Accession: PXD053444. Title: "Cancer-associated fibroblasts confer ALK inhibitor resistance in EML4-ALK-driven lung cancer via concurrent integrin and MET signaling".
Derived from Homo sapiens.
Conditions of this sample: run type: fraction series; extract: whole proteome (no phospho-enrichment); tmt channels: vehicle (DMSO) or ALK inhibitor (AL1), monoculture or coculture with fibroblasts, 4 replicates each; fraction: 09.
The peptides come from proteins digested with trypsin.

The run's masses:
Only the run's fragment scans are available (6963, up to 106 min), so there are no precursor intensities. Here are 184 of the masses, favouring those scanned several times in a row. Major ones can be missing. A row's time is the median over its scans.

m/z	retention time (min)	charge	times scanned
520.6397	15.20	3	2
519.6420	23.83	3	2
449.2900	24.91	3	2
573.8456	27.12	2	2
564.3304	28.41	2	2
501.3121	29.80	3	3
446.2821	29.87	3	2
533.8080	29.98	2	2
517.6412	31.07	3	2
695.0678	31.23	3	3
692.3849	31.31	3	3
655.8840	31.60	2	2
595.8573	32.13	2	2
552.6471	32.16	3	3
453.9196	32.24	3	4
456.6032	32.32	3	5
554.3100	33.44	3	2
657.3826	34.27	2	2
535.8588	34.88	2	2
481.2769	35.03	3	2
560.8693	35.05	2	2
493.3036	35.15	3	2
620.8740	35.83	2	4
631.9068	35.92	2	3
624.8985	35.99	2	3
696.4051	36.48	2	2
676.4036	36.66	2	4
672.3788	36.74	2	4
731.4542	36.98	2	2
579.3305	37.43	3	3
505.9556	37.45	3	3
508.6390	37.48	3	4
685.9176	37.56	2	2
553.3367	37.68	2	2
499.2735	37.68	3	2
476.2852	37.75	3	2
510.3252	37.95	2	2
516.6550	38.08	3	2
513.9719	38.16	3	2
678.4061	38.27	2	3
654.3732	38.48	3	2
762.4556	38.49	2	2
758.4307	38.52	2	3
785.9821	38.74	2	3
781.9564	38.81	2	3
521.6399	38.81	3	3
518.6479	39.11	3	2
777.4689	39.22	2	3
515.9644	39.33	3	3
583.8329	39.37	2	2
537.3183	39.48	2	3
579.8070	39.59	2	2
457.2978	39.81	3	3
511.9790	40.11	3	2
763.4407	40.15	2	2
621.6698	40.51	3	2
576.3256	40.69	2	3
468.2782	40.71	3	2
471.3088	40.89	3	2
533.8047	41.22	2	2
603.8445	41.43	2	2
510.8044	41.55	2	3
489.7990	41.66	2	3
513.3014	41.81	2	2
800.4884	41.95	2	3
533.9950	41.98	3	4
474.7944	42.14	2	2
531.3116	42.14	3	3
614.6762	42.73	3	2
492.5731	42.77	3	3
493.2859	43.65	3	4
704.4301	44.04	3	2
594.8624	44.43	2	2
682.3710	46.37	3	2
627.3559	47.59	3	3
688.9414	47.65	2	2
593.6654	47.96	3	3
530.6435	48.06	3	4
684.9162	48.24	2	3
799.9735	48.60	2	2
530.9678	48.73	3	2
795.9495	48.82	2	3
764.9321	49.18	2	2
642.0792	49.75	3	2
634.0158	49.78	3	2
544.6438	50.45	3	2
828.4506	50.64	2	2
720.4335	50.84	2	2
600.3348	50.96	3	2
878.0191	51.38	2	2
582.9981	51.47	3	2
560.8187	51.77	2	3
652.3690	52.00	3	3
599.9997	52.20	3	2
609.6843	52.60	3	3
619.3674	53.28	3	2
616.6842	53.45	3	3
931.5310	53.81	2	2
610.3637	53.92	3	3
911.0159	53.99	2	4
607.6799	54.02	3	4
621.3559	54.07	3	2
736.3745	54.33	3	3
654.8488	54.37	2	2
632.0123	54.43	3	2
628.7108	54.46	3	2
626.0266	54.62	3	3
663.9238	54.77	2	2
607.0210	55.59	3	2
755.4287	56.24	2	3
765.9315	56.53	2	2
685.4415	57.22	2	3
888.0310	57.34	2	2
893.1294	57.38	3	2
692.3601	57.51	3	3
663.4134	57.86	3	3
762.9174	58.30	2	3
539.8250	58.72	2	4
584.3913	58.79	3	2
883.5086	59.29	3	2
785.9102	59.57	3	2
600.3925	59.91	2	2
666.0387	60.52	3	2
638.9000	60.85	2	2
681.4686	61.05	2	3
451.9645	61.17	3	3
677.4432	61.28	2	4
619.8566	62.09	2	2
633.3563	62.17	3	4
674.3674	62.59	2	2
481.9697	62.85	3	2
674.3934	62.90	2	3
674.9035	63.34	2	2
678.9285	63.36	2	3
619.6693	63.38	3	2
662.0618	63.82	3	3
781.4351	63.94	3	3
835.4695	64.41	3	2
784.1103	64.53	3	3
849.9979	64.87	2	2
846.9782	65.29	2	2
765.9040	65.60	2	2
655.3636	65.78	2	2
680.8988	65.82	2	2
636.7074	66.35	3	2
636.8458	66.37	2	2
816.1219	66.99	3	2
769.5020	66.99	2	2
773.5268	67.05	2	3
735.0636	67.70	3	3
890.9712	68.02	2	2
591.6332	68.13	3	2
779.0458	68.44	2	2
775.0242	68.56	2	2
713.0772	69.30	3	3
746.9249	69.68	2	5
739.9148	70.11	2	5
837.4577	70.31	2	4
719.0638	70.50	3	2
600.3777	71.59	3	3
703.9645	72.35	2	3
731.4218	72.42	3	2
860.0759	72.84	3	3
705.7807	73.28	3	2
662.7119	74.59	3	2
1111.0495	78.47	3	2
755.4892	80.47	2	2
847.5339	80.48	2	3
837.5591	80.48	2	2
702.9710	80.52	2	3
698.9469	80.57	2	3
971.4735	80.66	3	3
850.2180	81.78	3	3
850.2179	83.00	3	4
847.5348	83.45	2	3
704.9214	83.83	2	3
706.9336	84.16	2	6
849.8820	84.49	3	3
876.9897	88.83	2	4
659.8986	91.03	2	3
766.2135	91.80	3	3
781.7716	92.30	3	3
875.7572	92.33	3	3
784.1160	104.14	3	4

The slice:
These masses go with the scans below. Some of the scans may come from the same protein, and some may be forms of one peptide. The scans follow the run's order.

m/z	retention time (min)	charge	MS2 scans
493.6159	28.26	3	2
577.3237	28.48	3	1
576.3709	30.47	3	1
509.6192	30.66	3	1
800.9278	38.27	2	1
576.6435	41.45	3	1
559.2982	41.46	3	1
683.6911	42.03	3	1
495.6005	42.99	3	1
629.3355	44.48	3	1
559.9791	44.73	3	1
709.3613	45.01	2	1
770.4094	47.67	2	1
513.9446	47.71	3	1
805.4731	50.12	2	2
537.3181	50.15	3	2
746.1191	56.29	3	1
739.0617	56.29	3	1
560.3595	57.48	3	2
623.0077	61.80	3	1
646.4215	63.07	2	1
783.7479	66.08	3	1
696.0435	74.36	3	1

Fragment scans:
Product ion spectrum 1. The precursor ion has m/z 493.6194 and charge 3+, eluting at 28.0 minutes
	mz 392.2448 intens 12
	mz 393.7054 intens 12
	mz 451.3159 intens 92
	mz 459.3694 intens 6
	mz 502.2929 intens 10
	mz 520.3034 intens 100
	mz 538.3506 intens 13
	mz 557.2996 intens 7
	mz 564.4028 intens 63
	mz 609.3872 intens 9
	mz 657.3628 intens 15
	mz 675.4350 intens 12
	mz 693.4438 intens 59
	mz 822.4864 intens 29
Possible peptides:
1. (tmtpro)-SQHEELK(tmtpro), confident
Peak labels: 520.3034 (b2), 451.3159 (y1), 564.4028 (y2), 693.4438 (y3), 822.4864 (y4), 657.3628 (b3), 393.7054 (b4++), 675.4350 (y3-H2O), 392.2448 (b1), 502.2929 (b2-H2O)

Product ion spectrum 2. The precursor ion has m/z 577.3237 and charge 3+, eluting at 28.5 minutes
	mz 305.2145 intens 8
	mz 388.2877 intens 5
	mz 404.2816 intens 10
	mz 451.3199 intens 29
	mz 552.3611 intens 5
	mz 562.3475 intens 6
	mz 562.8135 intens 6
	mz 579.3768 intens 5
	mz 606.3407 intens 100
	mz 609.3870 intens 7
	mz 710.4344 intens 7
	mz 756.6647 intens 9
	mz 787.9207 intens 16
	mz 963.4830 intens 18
Possible peptides:
1. (tmtpro)-VSDEREGTTK(tmtpro), confident
Peak labels: 606.3407 (b3), 451.3199 (y1), 404.2816 (b1), 305.2145 (tag ion), 710.4344 (y4), 562.8135 (y7++), 552.3611 (y2)

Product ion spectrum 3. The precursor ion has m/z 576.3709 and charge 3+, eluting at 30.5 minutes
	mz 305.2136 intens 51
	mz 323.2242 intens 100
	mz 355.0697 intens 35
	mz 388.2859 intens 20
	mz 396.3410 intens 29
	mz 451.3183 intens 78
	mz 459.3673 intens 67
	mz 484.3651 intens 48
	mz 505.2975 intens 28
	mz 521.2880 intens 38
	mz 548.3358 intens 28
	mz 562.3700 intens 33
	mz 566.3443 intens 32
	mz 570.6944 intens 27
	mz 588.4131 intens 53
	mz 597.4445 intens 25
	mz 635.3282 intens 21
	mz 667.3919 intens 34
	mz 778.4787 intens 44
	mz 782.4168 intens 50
Possible peptides: no peptide assigned

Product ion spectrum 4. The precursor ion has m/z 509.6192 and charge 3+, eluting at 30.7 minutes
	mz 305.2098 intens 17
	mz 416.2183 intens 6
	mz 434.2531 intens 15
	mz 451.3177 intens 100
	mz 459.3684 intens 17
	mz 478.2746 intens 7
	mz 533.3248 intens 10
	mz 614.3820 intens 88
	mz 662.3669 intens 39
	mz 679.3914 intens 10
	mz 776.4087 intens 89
Possible peptides:
1. (tmtpro)-EVENHYK(tmtpro), confident
Peak labels: 451.3177 (y1), 776.4087 (b4), 614.3820 (y2), 662.3669 (b3), 434.2531 (b1), 533.3248 (b2)

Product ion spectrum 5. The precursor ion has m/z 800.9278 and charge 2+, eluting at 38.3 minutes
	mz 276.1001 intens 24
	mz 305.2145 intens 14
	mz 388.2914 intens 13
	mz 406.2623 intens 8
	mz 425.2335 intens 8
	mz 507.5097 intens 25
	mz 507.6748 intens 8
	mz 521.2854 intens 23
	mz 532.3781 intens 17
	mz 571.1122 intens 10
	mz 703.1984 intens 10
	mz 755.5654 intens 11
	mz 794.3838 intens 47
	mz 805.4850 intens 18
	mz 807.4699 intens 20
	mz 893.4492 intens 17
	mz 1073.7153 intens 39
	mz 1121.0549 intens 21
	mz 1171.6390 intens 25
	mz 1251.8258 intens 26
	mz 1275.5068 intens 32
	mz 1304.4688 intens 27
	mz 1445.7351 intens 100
Possible peptides:
1. (tmtpro)-TDASDVK(tmtpro)PC(cam), fairly confident
Peak labels: 794.3838 (b5), 276.1001 (y2), 521.2854 (b2), 807.4699 (y4), 893.4492 (b6), 305.2145 (tag ion), 406.2623 (b1)

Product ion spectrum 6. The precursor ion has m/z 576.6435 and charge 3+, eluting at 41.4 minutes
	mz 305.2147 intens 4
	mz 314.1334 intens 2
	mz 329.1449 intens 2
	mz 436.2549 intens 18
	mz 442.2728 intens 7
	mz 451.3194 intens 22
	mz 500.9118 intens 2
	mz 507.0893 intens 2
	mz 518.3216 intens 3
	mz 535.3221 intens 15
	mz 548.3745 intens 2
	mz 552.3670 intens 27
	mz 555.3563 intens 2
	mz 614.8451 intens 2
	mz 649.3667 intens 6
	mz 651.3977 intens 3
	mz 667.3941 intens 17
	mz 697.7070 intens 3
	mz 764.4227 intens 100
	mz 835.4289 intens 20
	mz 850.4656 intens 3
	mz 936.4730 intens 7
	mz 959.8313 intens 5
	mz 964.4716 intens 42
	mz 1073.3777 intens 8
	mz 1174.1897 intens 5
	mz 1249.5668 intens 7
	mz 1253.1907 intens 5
Possible peptides:
1. (tmtpro)-MVNDAEPDTK(tmtpro), confident
Peak labels: 964.4716 (b6), 552.3670 (y2), 451.3194 (y1), 835.4289 (b5), 436.2549 (b1), 667.3941 (y3), 535.3221 (b2), 936.4730 (a6), 649.3667 (b3), 305.2147 (tag ion), 329.1449 (int. VND), 314.1334 (int. PDT)

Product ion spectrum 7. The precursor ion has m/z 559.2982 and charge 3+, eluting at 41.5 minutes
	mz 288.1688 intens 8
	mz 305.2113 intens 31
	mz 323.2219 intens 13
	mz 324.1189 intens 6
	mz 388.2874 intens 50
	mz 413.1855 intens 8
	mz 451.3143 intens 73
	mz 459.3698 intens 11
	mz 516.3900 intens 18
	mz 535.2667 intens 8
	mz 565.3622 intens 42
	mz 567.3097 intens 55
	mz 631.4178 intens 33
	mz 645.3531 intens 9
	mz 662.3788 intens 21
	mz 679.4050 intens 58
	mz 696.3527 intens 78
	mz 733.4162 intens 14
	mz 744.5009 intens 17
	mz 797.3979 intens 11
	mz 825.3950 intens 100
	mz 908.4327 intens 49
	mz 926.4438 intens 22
Possible peptides:
1. (tmtpro)-FDEETANNK(tmtpro), confident
Peak labels: 825.3950 (b4), 696.3527 (b3), 679.4050 (y3), 567.3097 (b2), 908.4327 (b5-H2O), 565.3622 (y2), 926.4438 (b5), 662.3788 (y3-NH3), 733.4162 (y4-NH3), 797.3979 (a4)

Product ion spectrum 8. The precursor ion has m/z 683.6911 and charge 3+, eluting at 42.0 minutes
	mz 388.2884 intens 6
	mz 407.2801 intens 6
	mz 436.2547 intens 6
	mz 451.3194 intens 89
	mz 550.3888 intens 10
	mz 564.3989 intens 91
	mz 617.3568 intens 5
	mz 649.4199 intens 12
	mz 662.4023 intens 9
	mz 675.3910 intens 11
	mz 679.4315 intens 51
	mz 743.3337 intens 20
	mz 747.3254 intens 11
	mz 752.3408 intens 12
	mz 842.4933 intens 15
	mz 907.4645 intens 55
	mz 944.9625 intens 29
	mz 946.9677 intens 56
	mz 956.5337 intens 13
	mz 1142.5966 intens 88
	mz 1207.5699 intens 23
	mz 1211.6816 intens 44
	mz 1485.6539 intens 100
Possible peptides:
1. (tmtpro)-MRAEDGENYDIK(tmtpro), confident
Peak labels: 1485.6539 (b10), 564.3989 (y2), 451.3194 (y1), 1142.5966 (y7), 907.4645 (b5), 679.4315 (y3), 1207.5699 (b8), 743.3337 (b10++), 842.4933 (y4), 956.5337 (y5), 662.4023 (y3-NH3), 436.2547 (b1)

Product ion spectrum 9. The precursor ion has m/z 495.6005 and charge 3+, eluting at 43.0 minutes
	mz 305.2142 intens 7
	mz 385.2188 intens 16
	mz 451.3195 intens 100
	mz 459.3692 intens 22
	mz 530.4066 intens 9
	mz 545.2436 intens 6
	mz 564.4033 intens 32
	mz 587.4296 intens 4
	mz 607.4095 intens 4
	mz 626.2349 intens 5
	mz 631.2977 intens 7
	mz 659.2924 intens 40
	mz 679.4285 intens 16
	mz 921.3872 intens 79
Possible peptides:
1. RLDC(cam)NFDIK(tmtpro), confident
Peak labels: 451.3195 (y1), 921.3872 (b7), 659.2924 (b5), 564.4033 (y2), 385.2188 (b3), 679.4285 (y3), 631.2977 (a5), 305.2142 (tag ion), 545.2436 (b4)

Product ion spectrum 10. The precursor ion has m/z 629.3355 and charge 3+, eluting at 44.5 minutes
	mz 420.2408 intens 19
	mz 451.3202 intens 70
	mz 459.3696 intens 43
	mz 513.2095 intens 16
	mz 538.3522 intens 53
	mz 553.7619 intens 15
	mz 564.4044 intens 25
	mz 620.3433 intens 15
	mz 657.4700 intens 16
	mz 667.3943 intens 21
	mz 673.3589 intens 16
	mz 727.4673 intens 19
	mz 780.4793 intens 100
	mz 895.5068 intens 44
Possible peptides:
1. (tmtpro)-DRNWDDIESK(tmtpro), confident
Peak labels: 780.4793 (y4), 451.3202 (y1), 538.3522 (y2), 895.5068 (y5), 667.3943 (y3), 420.2408 (b1), 673.3589 (b3-NH3), 553.7619 (b6++)

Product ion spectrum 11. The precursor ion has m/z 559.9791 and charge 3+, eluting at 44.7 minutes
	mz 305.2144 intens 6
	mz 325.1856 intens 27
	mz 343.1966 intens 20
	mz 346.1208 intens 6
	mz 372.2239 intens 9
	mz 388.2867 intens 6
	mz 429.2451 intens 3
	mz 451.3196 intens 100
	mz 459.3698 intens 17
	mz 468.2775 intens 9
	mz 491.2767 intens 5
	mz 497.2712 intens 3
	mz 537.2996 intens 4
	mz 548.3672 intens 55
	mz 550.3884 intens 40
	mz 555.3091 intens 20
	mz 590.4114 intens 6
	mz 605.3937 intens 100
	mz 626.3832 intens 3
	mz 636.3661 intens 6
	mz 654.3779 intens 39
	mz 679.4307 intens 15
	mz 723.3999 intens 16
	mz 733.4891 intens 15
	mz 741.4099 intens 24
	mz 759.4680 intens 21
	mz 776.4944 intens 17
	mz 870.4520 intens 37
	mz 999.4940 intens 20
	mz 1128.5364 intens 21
Possible peptides:
1. (tmtpro)-YSVSEEEVK(tmtpro), confident
Peak labels: 451.3196 (y1), 550.3884 (y2), 654.3779 (b3), 870.4520 (b5), 741.4099 (b4), 1128.5364 (b7), 555.3091 (b2), 999.4940 (b6), 723.3999 (b4-H2O), 679.4307 (y3), 468.2775 (b1), 636.3661 (b3-H2O), 305.2144 (tag ion), 537.2996 (b2-H2O), 626.3832 (a3)

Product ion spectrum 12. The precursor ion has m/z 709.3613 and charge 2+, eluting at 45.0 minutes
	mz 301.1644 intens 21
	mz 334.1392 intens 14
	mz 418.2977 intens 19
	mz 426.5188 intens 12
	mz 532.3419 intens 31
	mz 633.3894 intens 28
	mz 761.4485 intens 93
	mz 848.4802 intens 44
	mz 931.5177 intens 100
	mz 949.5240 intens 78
Possible peptides:
1. (tmtpro)-LNTQSTYSEA, confident
Peak labels: 931.5177 (b6-H2O), 761.4485 (b4), 949.5240 (b6), 848.4802 (b5), 532.3419 (b2), 633.3894 (b3), 418.2977 (b1)

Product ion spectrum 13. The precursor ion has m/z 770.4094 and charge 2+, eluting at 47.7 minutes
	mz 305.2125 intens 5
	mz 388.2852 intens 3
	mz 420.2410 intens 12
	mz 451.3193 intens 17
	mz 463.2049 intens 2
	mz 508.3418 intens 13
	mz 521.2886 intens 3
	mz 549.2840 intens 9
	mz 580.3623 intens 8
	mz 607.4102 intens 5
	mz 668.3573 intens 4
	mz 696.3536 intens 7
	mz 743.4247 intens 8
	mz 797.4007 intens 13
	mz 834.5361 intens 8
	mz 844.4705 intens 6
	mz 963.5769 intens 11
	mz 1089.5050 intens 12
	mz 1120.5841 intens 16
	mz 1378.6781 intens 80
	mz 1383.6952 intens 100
Possible peptides:
1. (tmtpro)-DEFTYEK(tmtpro), fairly confident
Peak labels: 451.3193 (y1), 1120.5841 (y6), 797.4007 (b4), 420.2410 (b1), 1089.5050 (b6), 549.2840 (b2), 580.3623 (y2), 743.4247 (y3), 696.3536 (b3), 844.4705 (y4), 305.2125 (tag ion), 668.3573 (a3), 521.2886 (a2)

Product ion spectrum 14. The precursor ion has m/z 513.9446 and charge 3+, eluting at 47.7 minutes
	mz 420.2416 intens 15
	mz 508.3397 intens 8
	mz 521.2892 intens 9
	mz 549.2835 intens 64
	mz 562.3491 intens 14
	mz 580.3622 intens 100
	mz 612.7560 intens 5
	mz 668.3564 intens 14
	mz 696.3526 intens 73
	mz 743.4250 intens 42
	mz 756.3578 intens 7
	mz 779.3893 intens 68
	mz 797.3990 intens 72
The same neutral mass as scan 13, at another charge and at about the same time. The peaks in common include scan 13's b1, b2, b3, b4, y2 and y3.
Possible peptides:
1. (tmtpro)-DEFTYEK(tmtpro), confident
Peak labels: 580.3622 (y2), 696.3526 (b3), 797.3990 (b4), 779.3893 (b4-H2O), 549.2835 (b2), 743.4250 (y3), 420.2416 (b1), 668.3564 (a3), 562.3491 (y2-H2O), 521.2892 (a2)

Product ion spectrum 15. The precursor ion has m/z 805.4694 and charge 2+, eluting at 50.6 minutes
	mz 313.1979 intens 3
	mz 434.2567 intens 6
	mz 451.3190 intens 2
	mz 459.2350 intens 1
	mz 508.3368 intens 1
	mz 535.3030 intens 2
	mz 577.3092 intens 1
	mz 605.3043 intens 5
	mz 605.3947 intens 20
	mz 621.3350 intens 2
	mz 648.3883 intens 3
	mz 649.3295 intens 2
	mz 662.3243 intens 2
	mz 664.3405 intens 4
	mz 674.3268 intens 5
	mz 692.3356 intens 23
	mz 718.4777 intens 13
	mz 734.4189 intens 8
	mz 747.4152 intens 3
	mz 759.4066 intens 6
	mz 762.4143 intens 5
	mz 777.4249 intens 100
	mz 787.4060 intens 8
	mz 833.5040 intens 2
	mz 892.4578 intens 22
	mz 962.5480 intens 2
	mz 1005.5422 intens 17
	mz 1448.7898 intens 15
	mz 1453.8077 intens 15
Possible peptides:
1. (tmtpro)-ETIEDLPGK(tmtpro), confident
Peak labels: 777.4249 (b4), 892.4578 (b5), 605.3947 (y3), 1005.5422 (b6), 718.4777 (y4), 434.2567 (b1), 648.3883 (b3), 833.5040 (y5), 962.5480 (y6), 535.3030 (b2), 451.3190 (y1), 508.3368 (y2)

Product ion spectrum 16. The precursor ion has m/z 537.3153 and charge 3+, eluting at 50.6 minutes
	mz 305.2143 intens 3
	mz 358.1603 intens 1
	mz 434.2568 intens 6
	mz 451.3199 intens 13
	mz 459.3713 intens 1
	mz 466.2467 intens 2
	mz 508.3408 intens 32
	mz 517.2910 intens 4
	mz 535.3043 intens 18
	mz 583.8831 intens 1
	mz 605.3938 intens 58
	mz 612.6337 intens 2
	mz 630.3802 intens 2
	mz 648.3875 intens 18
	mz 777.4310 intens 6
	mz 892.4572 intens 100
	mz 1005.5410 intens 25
The same neutral mass as scan 15, in a different charge state and at about the same time. The peaks in common include scan 15's b2, b3, b4, b5, b6, y1, y2 and y3.
Possible peptides:
1. (tmtpro)-ETIEDLPGK(tmtpro), confident
Peak labels: 892.4572 (b5), 605.3938 (y3), 508.3408 (y2), 1005.5410 (b6), 648.3875 (b3), 535.3043 (b2), 451.3199 (y1), 434.2568 (b1), 777.4310 (b4), 517.2910 (b2-H2O), 305.2143 (tag ion), 630.3802 (b3-H2O), 358.1603 (int. IED)

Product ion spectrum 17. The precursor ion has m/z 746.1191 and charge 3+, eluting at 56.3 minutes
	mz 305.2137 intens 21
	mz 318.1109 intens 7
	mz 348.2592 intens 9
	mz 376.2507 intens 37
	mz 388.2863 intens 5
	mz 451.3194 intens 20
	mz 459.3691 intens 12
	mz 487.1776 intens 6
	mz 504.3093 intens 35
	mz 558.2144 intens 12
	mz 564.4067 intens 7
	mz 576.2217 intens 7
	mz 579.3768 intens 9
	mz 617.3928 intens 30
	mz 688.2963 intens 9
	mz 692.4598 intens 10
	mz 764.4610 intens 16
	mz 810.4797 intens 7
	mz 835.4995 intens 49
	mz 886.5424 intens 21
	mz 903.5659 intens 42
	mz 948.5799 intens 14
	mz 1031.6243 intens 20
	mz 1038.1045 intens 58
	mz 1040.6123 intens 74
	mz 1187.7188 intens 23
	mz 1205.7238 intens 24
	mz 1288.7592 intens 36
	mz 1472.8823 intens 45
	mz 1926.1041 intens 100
Possible peptides:
1. (tmtpro)-AQLFALTGVQPARQK(tmtpro), confident
Peak labels: 835.4995 (b5), 1472.8823 (y11), 903.5659 (y5), 376.2507 (b1), 1288.7592 (y9), 504.3093 (b2), 617.3928 (b3), 1205.7238 (b9), 1187.7188 (y8), 886.5424 (y5-NH3), 305.2137 (tag ion), 1031.6243 (y6), 451.3194 (y1), 764.4610 (b4), 948.5799 (b6), 348.2592 (a1), 579.3768 (y2), 810.4797 (y12++)

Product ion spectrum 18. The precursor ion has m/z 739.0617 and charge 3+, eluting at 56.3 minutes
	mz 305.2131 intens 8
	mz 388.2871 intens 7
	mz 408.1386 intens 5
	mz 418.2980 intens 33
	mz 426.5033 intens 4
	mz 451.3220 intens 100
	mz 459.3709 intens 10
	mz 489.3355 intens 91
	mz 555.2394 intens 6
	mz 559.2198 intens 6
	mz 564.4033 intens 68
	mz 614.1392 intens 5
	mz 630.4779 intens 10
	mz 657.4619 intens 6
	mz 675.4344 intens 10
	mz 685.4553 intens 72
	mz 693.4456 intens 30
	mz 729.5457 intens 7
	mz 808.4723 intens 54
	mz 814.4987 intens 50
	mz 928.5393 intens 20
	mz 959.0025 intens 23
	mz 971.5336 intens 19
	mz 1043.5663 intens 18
Possible peptides:
1. (tmtpro)-IAPVENDNSYDELK(tmtpro), confident
Peak labels: 451.3220 (y1), 489.3355 (b2), 685.4553 (b4), 564.4033 (y2), 808.4723 (y4), 814.4987 (b5), 418.2980 (b1), 693.4456 (y3), 928.5393 (b6), 971.5336 (y5), 1043.5663 (b7), 675.4344 (y3-H2O), 305.2131 (tag ion), 555.2394 (int. PVEND), 657.4619 (a4), 408.1386 (int. YDE)

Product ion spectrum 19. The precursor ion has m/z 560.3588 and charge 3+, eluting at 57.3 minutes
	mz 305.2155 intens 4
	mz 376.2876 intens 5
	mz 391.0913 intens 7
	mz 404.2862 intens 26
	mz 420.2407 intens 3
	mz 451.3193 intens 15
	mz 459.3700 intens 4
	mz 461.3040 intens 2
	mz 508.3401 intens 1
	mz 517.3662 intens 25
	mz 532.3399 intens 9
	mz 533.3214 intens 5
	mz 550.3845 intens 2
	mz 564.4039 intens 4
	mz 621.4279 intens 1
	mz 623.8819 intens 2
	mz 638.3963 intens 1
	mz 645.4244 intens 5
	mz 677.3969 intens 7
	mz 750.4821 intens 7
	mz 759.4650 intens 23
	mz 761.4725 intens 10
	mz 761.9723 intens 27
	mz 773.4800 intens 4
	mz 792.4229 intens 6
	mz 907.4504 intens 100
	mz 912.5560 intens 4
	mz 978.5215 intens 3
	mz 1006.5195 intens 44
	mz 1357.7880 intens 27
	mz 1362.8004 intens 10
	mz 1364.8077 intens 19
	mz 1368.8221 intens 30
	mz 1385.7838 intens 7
Possible peptides:
1. (tmtpro)-VGAIQRWLK(tmtpro), confident
Peak labels: 404.2862 (b1), 451.3193 (y1), 532.3399 (b3), 750.4821 (y3), 645.4244 (b4), 376.2876 (a1), 564.4039 (y2), 305.2155 (tag ion), 912.5560 (b6-NH3), 773.4800 (b5), 461.3040 (b2), 638.3963 (y8++)

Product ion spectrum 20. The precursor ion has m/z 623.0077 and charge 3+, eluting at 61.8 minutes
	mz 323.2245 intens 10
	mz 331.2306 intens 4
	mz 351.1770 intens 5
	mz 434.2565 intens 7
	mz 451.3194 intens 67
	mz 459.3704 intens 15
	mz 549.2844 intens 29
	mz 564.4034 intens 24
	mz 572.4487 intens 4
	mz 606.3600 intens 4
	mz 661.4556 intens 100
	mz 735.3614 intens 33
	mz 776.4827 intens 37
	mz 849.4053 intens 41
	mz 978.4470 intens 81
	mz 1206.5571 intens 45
Possible peptides:
1. (tmtpro)-EDWNEIDPIK(tmtpro), confident
Peak labels: 661.4556 (y3), 978.4470 (b5), 451.3194 (y1), 1206.5571 (b7), 849.4053 (b4), 776.4827 (y4), 735.3614 (b3), 549.2844 (b2), 564.4034 (y2), 434.2565 (b1), 331.2306 (y3++)

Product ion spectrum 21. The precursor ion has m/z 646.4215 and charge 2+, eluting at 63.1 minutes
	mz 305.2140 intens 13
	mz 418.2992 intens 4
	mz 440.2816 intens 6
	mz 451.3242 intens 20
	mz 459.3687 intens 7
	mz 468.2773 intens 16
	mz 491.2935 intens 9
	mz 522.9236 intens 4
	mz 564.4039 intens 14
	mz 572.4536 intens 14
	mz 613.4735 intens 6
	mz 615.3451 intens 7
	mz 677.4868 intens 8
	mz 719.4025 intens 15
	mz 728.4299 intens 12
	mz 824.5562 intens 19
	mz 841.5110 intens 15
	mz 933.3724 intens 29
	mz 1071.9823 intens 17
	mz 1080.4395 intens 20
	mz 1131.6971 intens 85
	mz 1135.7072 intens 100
Possible peptides: none found

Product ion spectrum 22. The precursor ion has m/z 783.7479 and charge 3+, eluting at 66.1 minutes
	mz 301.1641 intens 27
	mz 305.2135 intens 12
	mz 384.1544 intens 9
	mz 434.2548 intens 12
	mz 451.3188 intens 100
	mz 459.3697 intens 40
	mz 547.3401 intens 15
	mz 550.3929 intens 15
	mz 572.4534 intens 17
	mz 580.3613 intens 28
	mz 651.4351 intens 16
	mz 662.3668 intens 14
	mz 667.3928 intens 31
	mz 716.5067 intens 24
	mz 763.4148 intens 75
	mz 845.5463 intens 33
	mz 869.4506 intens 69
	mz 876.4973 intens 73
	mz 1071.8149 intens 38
Possible peptides:
1. (tmtpro)-EISELNETFLSDSEK(tmtpro), confident
Peak labels: 451.3188 (y1), 763.4148 (b4), 876.4973 (b5), 869.4506 (y5), 667.3928 (y3), 580.3613 (y2), 547.3401 (b2), 434.2548 (b1), 305.2135 (tag ion)

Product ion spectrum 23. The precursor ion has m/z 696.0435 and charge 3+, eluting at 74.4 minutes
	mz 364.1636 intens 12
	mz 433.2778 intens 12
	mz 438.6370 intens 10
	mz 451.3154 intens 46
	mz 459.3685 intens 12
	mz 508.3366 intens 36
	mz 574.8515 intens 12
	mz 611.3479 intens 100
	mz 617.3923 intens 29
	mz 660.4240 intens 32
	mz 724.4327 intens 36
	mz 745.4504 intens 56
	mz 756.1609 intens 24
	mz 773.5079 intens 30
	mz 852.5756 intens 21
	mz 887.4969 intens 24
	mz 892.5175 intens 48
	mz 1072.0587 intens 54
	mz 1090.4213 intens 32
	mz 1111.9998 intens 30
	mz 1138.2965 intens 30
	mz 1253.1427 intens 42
Possible peptides:
1. (tmtpro)-QALQFFC(cam)YIC(cam)K(tmtpro), confident
Peak labels: 611.3479 (y2), 745.4504 (b4), 892.5175 (b5), 451.3154 (y1), 724.4327 (y3), 617.3923 (b3), 887.4969 (y4)

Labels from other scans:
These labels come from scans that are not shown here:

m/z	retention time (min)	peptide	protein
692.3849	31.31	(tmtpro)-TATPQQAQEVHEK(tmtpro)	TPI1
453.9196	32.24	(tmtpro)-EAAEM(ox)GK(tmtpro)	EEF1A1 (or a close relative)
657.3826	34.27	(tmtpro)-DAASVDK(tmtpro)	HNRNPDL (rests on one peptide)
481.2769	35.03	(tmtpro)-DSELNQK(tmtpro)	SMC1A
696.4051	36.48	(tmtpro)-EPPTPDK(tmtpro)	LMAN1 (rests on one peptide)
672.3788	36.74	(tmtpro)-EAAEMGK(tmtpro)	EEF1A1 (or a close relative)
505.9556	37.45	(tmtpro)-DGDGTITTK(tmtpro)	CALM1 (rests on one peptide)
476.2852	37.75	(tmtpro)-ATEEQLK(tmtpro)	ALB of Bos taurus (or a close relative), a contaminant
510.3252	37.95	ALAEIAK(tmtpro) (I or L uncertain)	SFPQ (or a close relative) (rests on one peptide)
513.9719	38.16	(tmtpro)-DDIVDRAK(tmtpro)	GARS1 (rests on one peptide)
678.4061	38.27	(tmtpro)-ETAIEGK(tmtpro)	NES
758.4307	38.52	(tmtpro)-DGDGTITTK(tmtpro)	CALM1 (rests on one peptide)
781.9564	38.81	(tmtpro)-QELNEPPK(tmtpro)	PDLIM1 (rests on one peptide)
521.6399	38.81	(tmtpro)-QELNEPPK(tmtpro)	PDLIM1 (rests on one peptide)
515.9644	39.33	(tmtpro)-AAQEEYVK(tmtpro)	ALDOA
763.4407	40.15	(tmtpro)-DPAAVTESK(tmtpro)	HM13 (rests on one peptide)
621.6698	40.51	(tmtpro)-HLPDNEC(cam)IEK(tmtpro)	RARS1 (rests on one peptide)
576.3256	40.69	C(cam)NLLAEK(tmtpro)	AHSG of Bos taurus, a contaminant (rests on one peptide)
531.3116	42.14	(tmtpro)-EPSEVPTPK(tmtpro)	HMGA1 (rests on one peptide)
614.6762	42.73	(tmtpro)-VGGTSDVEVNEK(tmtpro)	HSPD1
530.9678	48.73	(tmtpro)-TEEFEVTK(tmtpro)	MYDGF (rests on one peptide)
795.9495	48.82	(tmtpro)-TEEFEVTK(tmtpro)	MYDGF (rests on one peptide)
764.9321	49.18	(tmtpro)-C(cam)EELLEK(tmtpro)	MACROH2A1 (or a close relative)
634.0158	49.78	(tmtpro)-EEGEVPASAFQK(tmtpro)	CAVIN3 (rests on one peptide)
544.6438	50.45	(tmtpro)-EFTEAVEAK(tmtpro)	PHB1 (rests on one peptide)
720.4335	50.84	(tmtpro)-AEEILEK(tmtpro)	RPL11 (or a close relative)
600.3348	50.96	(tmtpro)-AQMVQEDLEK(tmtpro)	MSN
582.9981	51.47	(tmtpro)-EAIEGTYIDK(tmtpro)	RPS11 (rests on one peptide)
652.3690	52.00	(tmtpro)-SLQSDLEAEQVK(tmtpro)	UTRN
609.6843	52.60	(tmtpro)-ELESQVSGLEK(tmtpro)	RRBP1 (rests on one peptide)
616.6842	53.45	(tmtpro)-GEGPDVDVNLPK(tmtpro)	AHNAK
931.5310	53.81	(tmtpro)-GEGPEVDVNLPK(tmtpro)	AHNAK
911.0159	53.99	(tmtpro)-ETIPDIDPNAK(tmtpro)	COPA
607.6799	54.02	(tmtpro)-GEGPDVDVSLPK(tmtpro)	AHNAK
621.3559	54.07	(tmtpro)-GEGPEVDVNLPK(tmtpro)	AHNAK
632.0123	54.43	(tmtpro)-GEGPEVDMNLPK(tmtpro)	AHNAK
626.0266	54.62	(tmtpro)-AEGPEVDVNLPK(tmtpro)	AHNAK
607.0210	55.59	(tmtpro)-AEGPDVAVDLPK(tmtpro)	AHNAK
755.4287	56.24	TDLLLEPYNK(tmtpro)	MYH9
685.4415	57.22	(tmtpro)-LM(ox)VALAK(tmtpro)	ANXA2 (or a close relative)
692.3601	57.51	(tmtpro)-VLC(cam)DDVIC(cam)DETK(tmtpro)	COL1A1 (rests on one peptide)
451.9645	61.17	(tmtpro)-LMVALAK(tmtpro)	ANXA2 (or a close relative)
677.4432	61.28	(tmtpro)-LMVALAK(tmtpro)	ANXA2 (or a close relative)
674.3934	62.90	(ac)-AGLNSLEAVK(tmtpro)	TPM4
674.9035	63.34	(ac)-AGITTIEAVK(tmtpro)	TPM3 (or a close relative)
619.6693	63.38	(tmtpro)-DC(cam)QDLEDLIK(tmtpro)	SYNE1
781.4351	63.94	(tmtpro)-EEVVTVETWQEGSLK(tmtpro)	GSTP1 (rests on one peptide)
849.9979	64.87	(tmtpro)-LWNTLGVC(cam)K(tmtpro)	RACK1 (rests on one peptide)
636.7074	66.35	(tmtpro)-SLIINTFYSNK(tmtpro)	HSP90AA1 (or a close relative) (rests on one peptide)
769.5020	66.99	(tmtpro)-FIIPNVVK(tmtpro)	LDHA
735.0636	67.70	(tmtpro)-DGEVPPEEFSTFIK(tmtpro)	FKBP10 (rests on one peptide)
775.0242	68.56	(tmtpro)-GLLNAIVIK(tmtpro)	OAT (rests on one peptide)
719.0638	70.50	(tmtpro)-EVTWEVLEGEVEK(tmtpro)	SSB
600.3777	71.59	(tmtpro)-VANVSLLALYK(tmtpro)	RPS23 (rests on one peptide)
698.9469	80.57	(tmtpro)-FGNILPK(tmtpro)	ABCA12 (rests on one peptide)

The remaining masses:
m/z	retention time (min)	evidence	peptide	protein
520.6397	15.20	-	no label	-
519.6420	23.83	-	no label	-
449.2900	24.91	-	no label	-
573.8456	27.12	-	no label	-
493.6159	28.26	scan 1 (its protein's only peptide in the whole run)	(tmtpro)-SQHEELK(tmtpro)	GOLIM4 (rests on one peptide)
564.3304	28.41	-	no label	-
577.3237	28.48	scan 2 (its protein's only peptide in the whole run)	(tmtpro)-VSDEREGTTK(tmtpro)	GPATCH4 (rests on one peptide)
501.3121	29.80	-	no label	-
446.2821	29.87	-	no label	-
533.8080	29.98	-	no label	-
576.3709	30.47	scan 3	no label	-
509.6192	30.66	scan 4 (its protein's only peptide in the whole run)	(tmtpro)-EVENHYK(tmtpro)	HPF1 (rests on one peptide)
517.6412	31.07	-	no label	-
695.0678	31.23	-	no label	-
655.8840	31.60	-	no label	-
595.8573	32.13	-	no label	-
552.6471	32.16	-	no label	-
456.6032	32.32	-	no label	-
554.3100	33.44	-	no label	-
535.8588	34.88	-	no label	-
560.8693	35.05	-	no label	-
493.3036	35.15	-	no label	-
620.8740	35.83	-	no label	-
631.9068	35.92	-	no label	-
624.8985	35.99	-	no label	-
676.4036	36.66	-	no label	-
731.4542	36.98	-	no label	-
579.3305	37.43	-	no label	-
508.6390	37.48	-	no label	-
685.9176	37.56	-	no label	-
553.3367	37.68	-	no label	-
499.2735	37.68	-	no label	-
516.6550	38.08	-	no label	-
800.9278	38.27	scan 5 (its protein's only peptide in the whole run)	(tmtpro)-TDASDVK(tmtpro)PC(cam)	APOH (rests on one peptide)
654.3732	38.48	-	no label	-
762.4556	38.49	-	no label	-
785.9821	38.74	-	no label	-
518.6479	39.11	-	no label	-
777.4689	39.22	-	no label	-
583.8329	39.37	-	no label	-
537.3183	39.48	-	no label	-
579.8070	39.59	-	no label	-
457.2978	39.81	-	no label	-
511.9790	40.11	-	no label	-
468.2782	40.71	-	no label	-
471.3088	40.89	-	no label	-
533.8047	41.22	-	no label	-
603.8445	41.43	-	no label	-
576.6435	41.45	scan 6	(tmtpro)-MVNDAEPDTK(tmtpro)	DDX18
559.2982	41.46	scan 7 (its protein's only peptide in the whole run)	(tmtpro)-FDEETANNK(tmtpro)	TMOD2 (rests on one peptide)
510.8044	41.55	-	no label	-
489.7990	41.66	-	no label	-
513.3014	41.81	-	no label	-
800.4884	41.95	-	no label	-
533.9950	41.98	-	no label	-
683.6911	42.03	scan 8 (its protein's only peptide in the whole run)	(tmtpro)-MRAEDGENYDIK(tmtpro)	TBCA (rests on one peptide)
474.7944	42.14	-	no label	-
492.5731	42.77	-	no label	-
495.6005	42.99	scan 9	RLDC(cam)NFDIK(tmtpro)	RNF13
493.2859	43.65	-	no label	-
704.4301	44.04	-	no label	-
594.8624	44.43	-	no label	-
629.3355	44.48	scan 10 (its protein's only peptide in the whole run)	(tmtpro)-DRNWDDIESK(tmtpro)	CEP170 (or a close relative) (rests on one peptide)
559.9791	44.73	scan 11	(tmtpro)-YSVSEEEVK(tmtpro)	UACA
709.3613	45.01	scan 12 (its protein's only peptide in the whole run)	(tmtpro)-LNTQSTYSEA	NRP1 (rests on one peptide)
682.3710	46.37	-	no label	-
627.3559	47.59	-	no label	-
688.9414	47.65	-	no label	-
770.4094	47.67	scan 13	(tmtpro)-DEFTYEK(tmtpro)	RNF13
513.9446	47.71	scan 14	(tmtpro)-DEFTYEK(tmtpro)	RNF13
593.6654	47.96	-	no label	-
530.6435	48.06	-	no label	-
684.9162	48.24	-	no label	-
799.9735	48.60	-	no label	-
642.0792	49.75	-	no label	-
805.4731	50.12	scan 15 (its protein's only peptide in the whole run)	(tmtpro)-ETIEDLPGK(tmtpro)	ABCC4 (rests on one peptide)
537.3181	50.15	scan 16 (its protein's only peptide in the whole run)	(tmtpro)-ETIEDLPGK(tmtpro)	ABCC4 (rests on one peptide)
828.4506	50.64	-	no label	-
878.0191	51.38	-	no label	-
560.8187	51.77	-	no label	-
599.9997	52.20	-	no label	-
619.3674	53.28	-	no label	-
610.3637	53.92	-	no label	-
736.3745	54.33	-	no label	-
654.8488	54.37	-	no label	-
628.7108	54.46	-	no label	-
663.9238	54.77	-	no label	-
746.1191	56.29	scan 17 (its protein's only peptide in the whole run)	(tmtpro)-AQLFALTGVQPARQK(tmtpro)	USP14 (rests on one peptide)
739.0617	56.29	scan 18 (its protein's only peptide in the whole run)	(tmtpro)-IAPVENDNSYDELK(tmtpro)	PSME4 (rests on one peptide)
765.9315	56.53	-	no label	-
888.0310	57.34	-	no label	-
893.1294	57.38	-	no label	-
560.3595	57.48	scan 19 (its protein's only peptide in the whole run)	(tmtpro)-VGAIQRWLK(tmtpro)	ERP29 (rests on one peptide)
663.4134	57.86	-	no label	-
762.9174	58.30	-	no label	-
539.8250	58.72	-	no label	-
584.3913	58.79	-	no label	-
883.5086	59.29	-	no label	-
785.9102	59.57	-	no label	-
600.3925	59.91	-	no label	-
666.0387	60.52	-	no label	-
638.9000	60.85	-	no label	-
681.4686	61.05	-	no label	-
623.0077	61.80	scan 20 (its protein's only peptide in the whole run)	(tmtpro)-EDWNEIDPIK(tmtpro)	GALNT2 (rests on one peptide)
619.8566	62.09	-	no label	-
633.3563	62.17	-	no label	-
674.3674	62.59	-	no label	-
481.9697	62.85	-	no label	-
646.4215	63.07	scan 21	no label	-
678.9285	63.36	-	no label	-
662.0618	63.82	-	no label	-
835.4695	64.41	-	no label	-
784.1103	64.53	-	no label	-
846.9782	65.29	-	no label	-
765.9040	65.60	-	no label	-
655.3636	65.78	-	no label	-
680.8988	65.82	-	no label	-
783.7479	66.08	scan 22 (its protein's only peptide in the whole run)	(tmtpro)-EISELNETFLSDSEK(tmtpro)	GCC2 (rests on one peptide)
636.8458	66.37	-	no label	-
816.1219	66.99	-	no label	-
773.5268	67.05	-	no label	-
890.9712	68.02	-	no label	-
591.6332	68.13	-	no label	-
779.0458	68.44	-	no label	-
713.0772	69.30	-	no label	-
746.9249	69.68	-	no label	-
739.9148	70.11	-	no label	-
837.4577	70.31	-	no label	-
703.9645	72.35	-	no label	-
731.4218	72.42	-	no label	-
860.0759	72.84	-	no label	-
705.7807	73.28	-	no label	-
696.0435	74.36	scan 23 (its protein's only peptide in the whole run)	(tmtpro)-QALQFFC(cam)YIC(cam)K(tmtpro)	CIZ1 (rests on one peptide)
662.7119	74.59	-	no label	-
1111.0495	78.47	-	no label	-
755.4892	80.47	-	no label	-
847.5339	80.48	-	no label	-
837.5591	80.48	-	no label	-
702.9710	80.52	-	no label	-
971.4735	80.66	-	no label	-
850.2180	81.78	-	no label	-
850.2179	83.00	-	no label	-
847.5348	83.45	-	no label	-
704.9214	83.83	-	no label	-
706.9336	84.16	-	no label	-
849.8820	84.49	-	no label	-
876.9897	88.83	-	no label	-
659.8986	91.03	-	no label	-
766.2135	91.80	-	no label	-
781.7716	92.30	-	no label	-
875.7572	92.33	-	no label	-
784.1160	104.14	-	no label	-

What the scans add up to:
- Scans 9, 13 and 14: 2 peptides of E3 ubiquitin-protein ligase RNF13 (RNF13, O43567). These scans cover residues 99-107 and 160-166 of its 381 residues.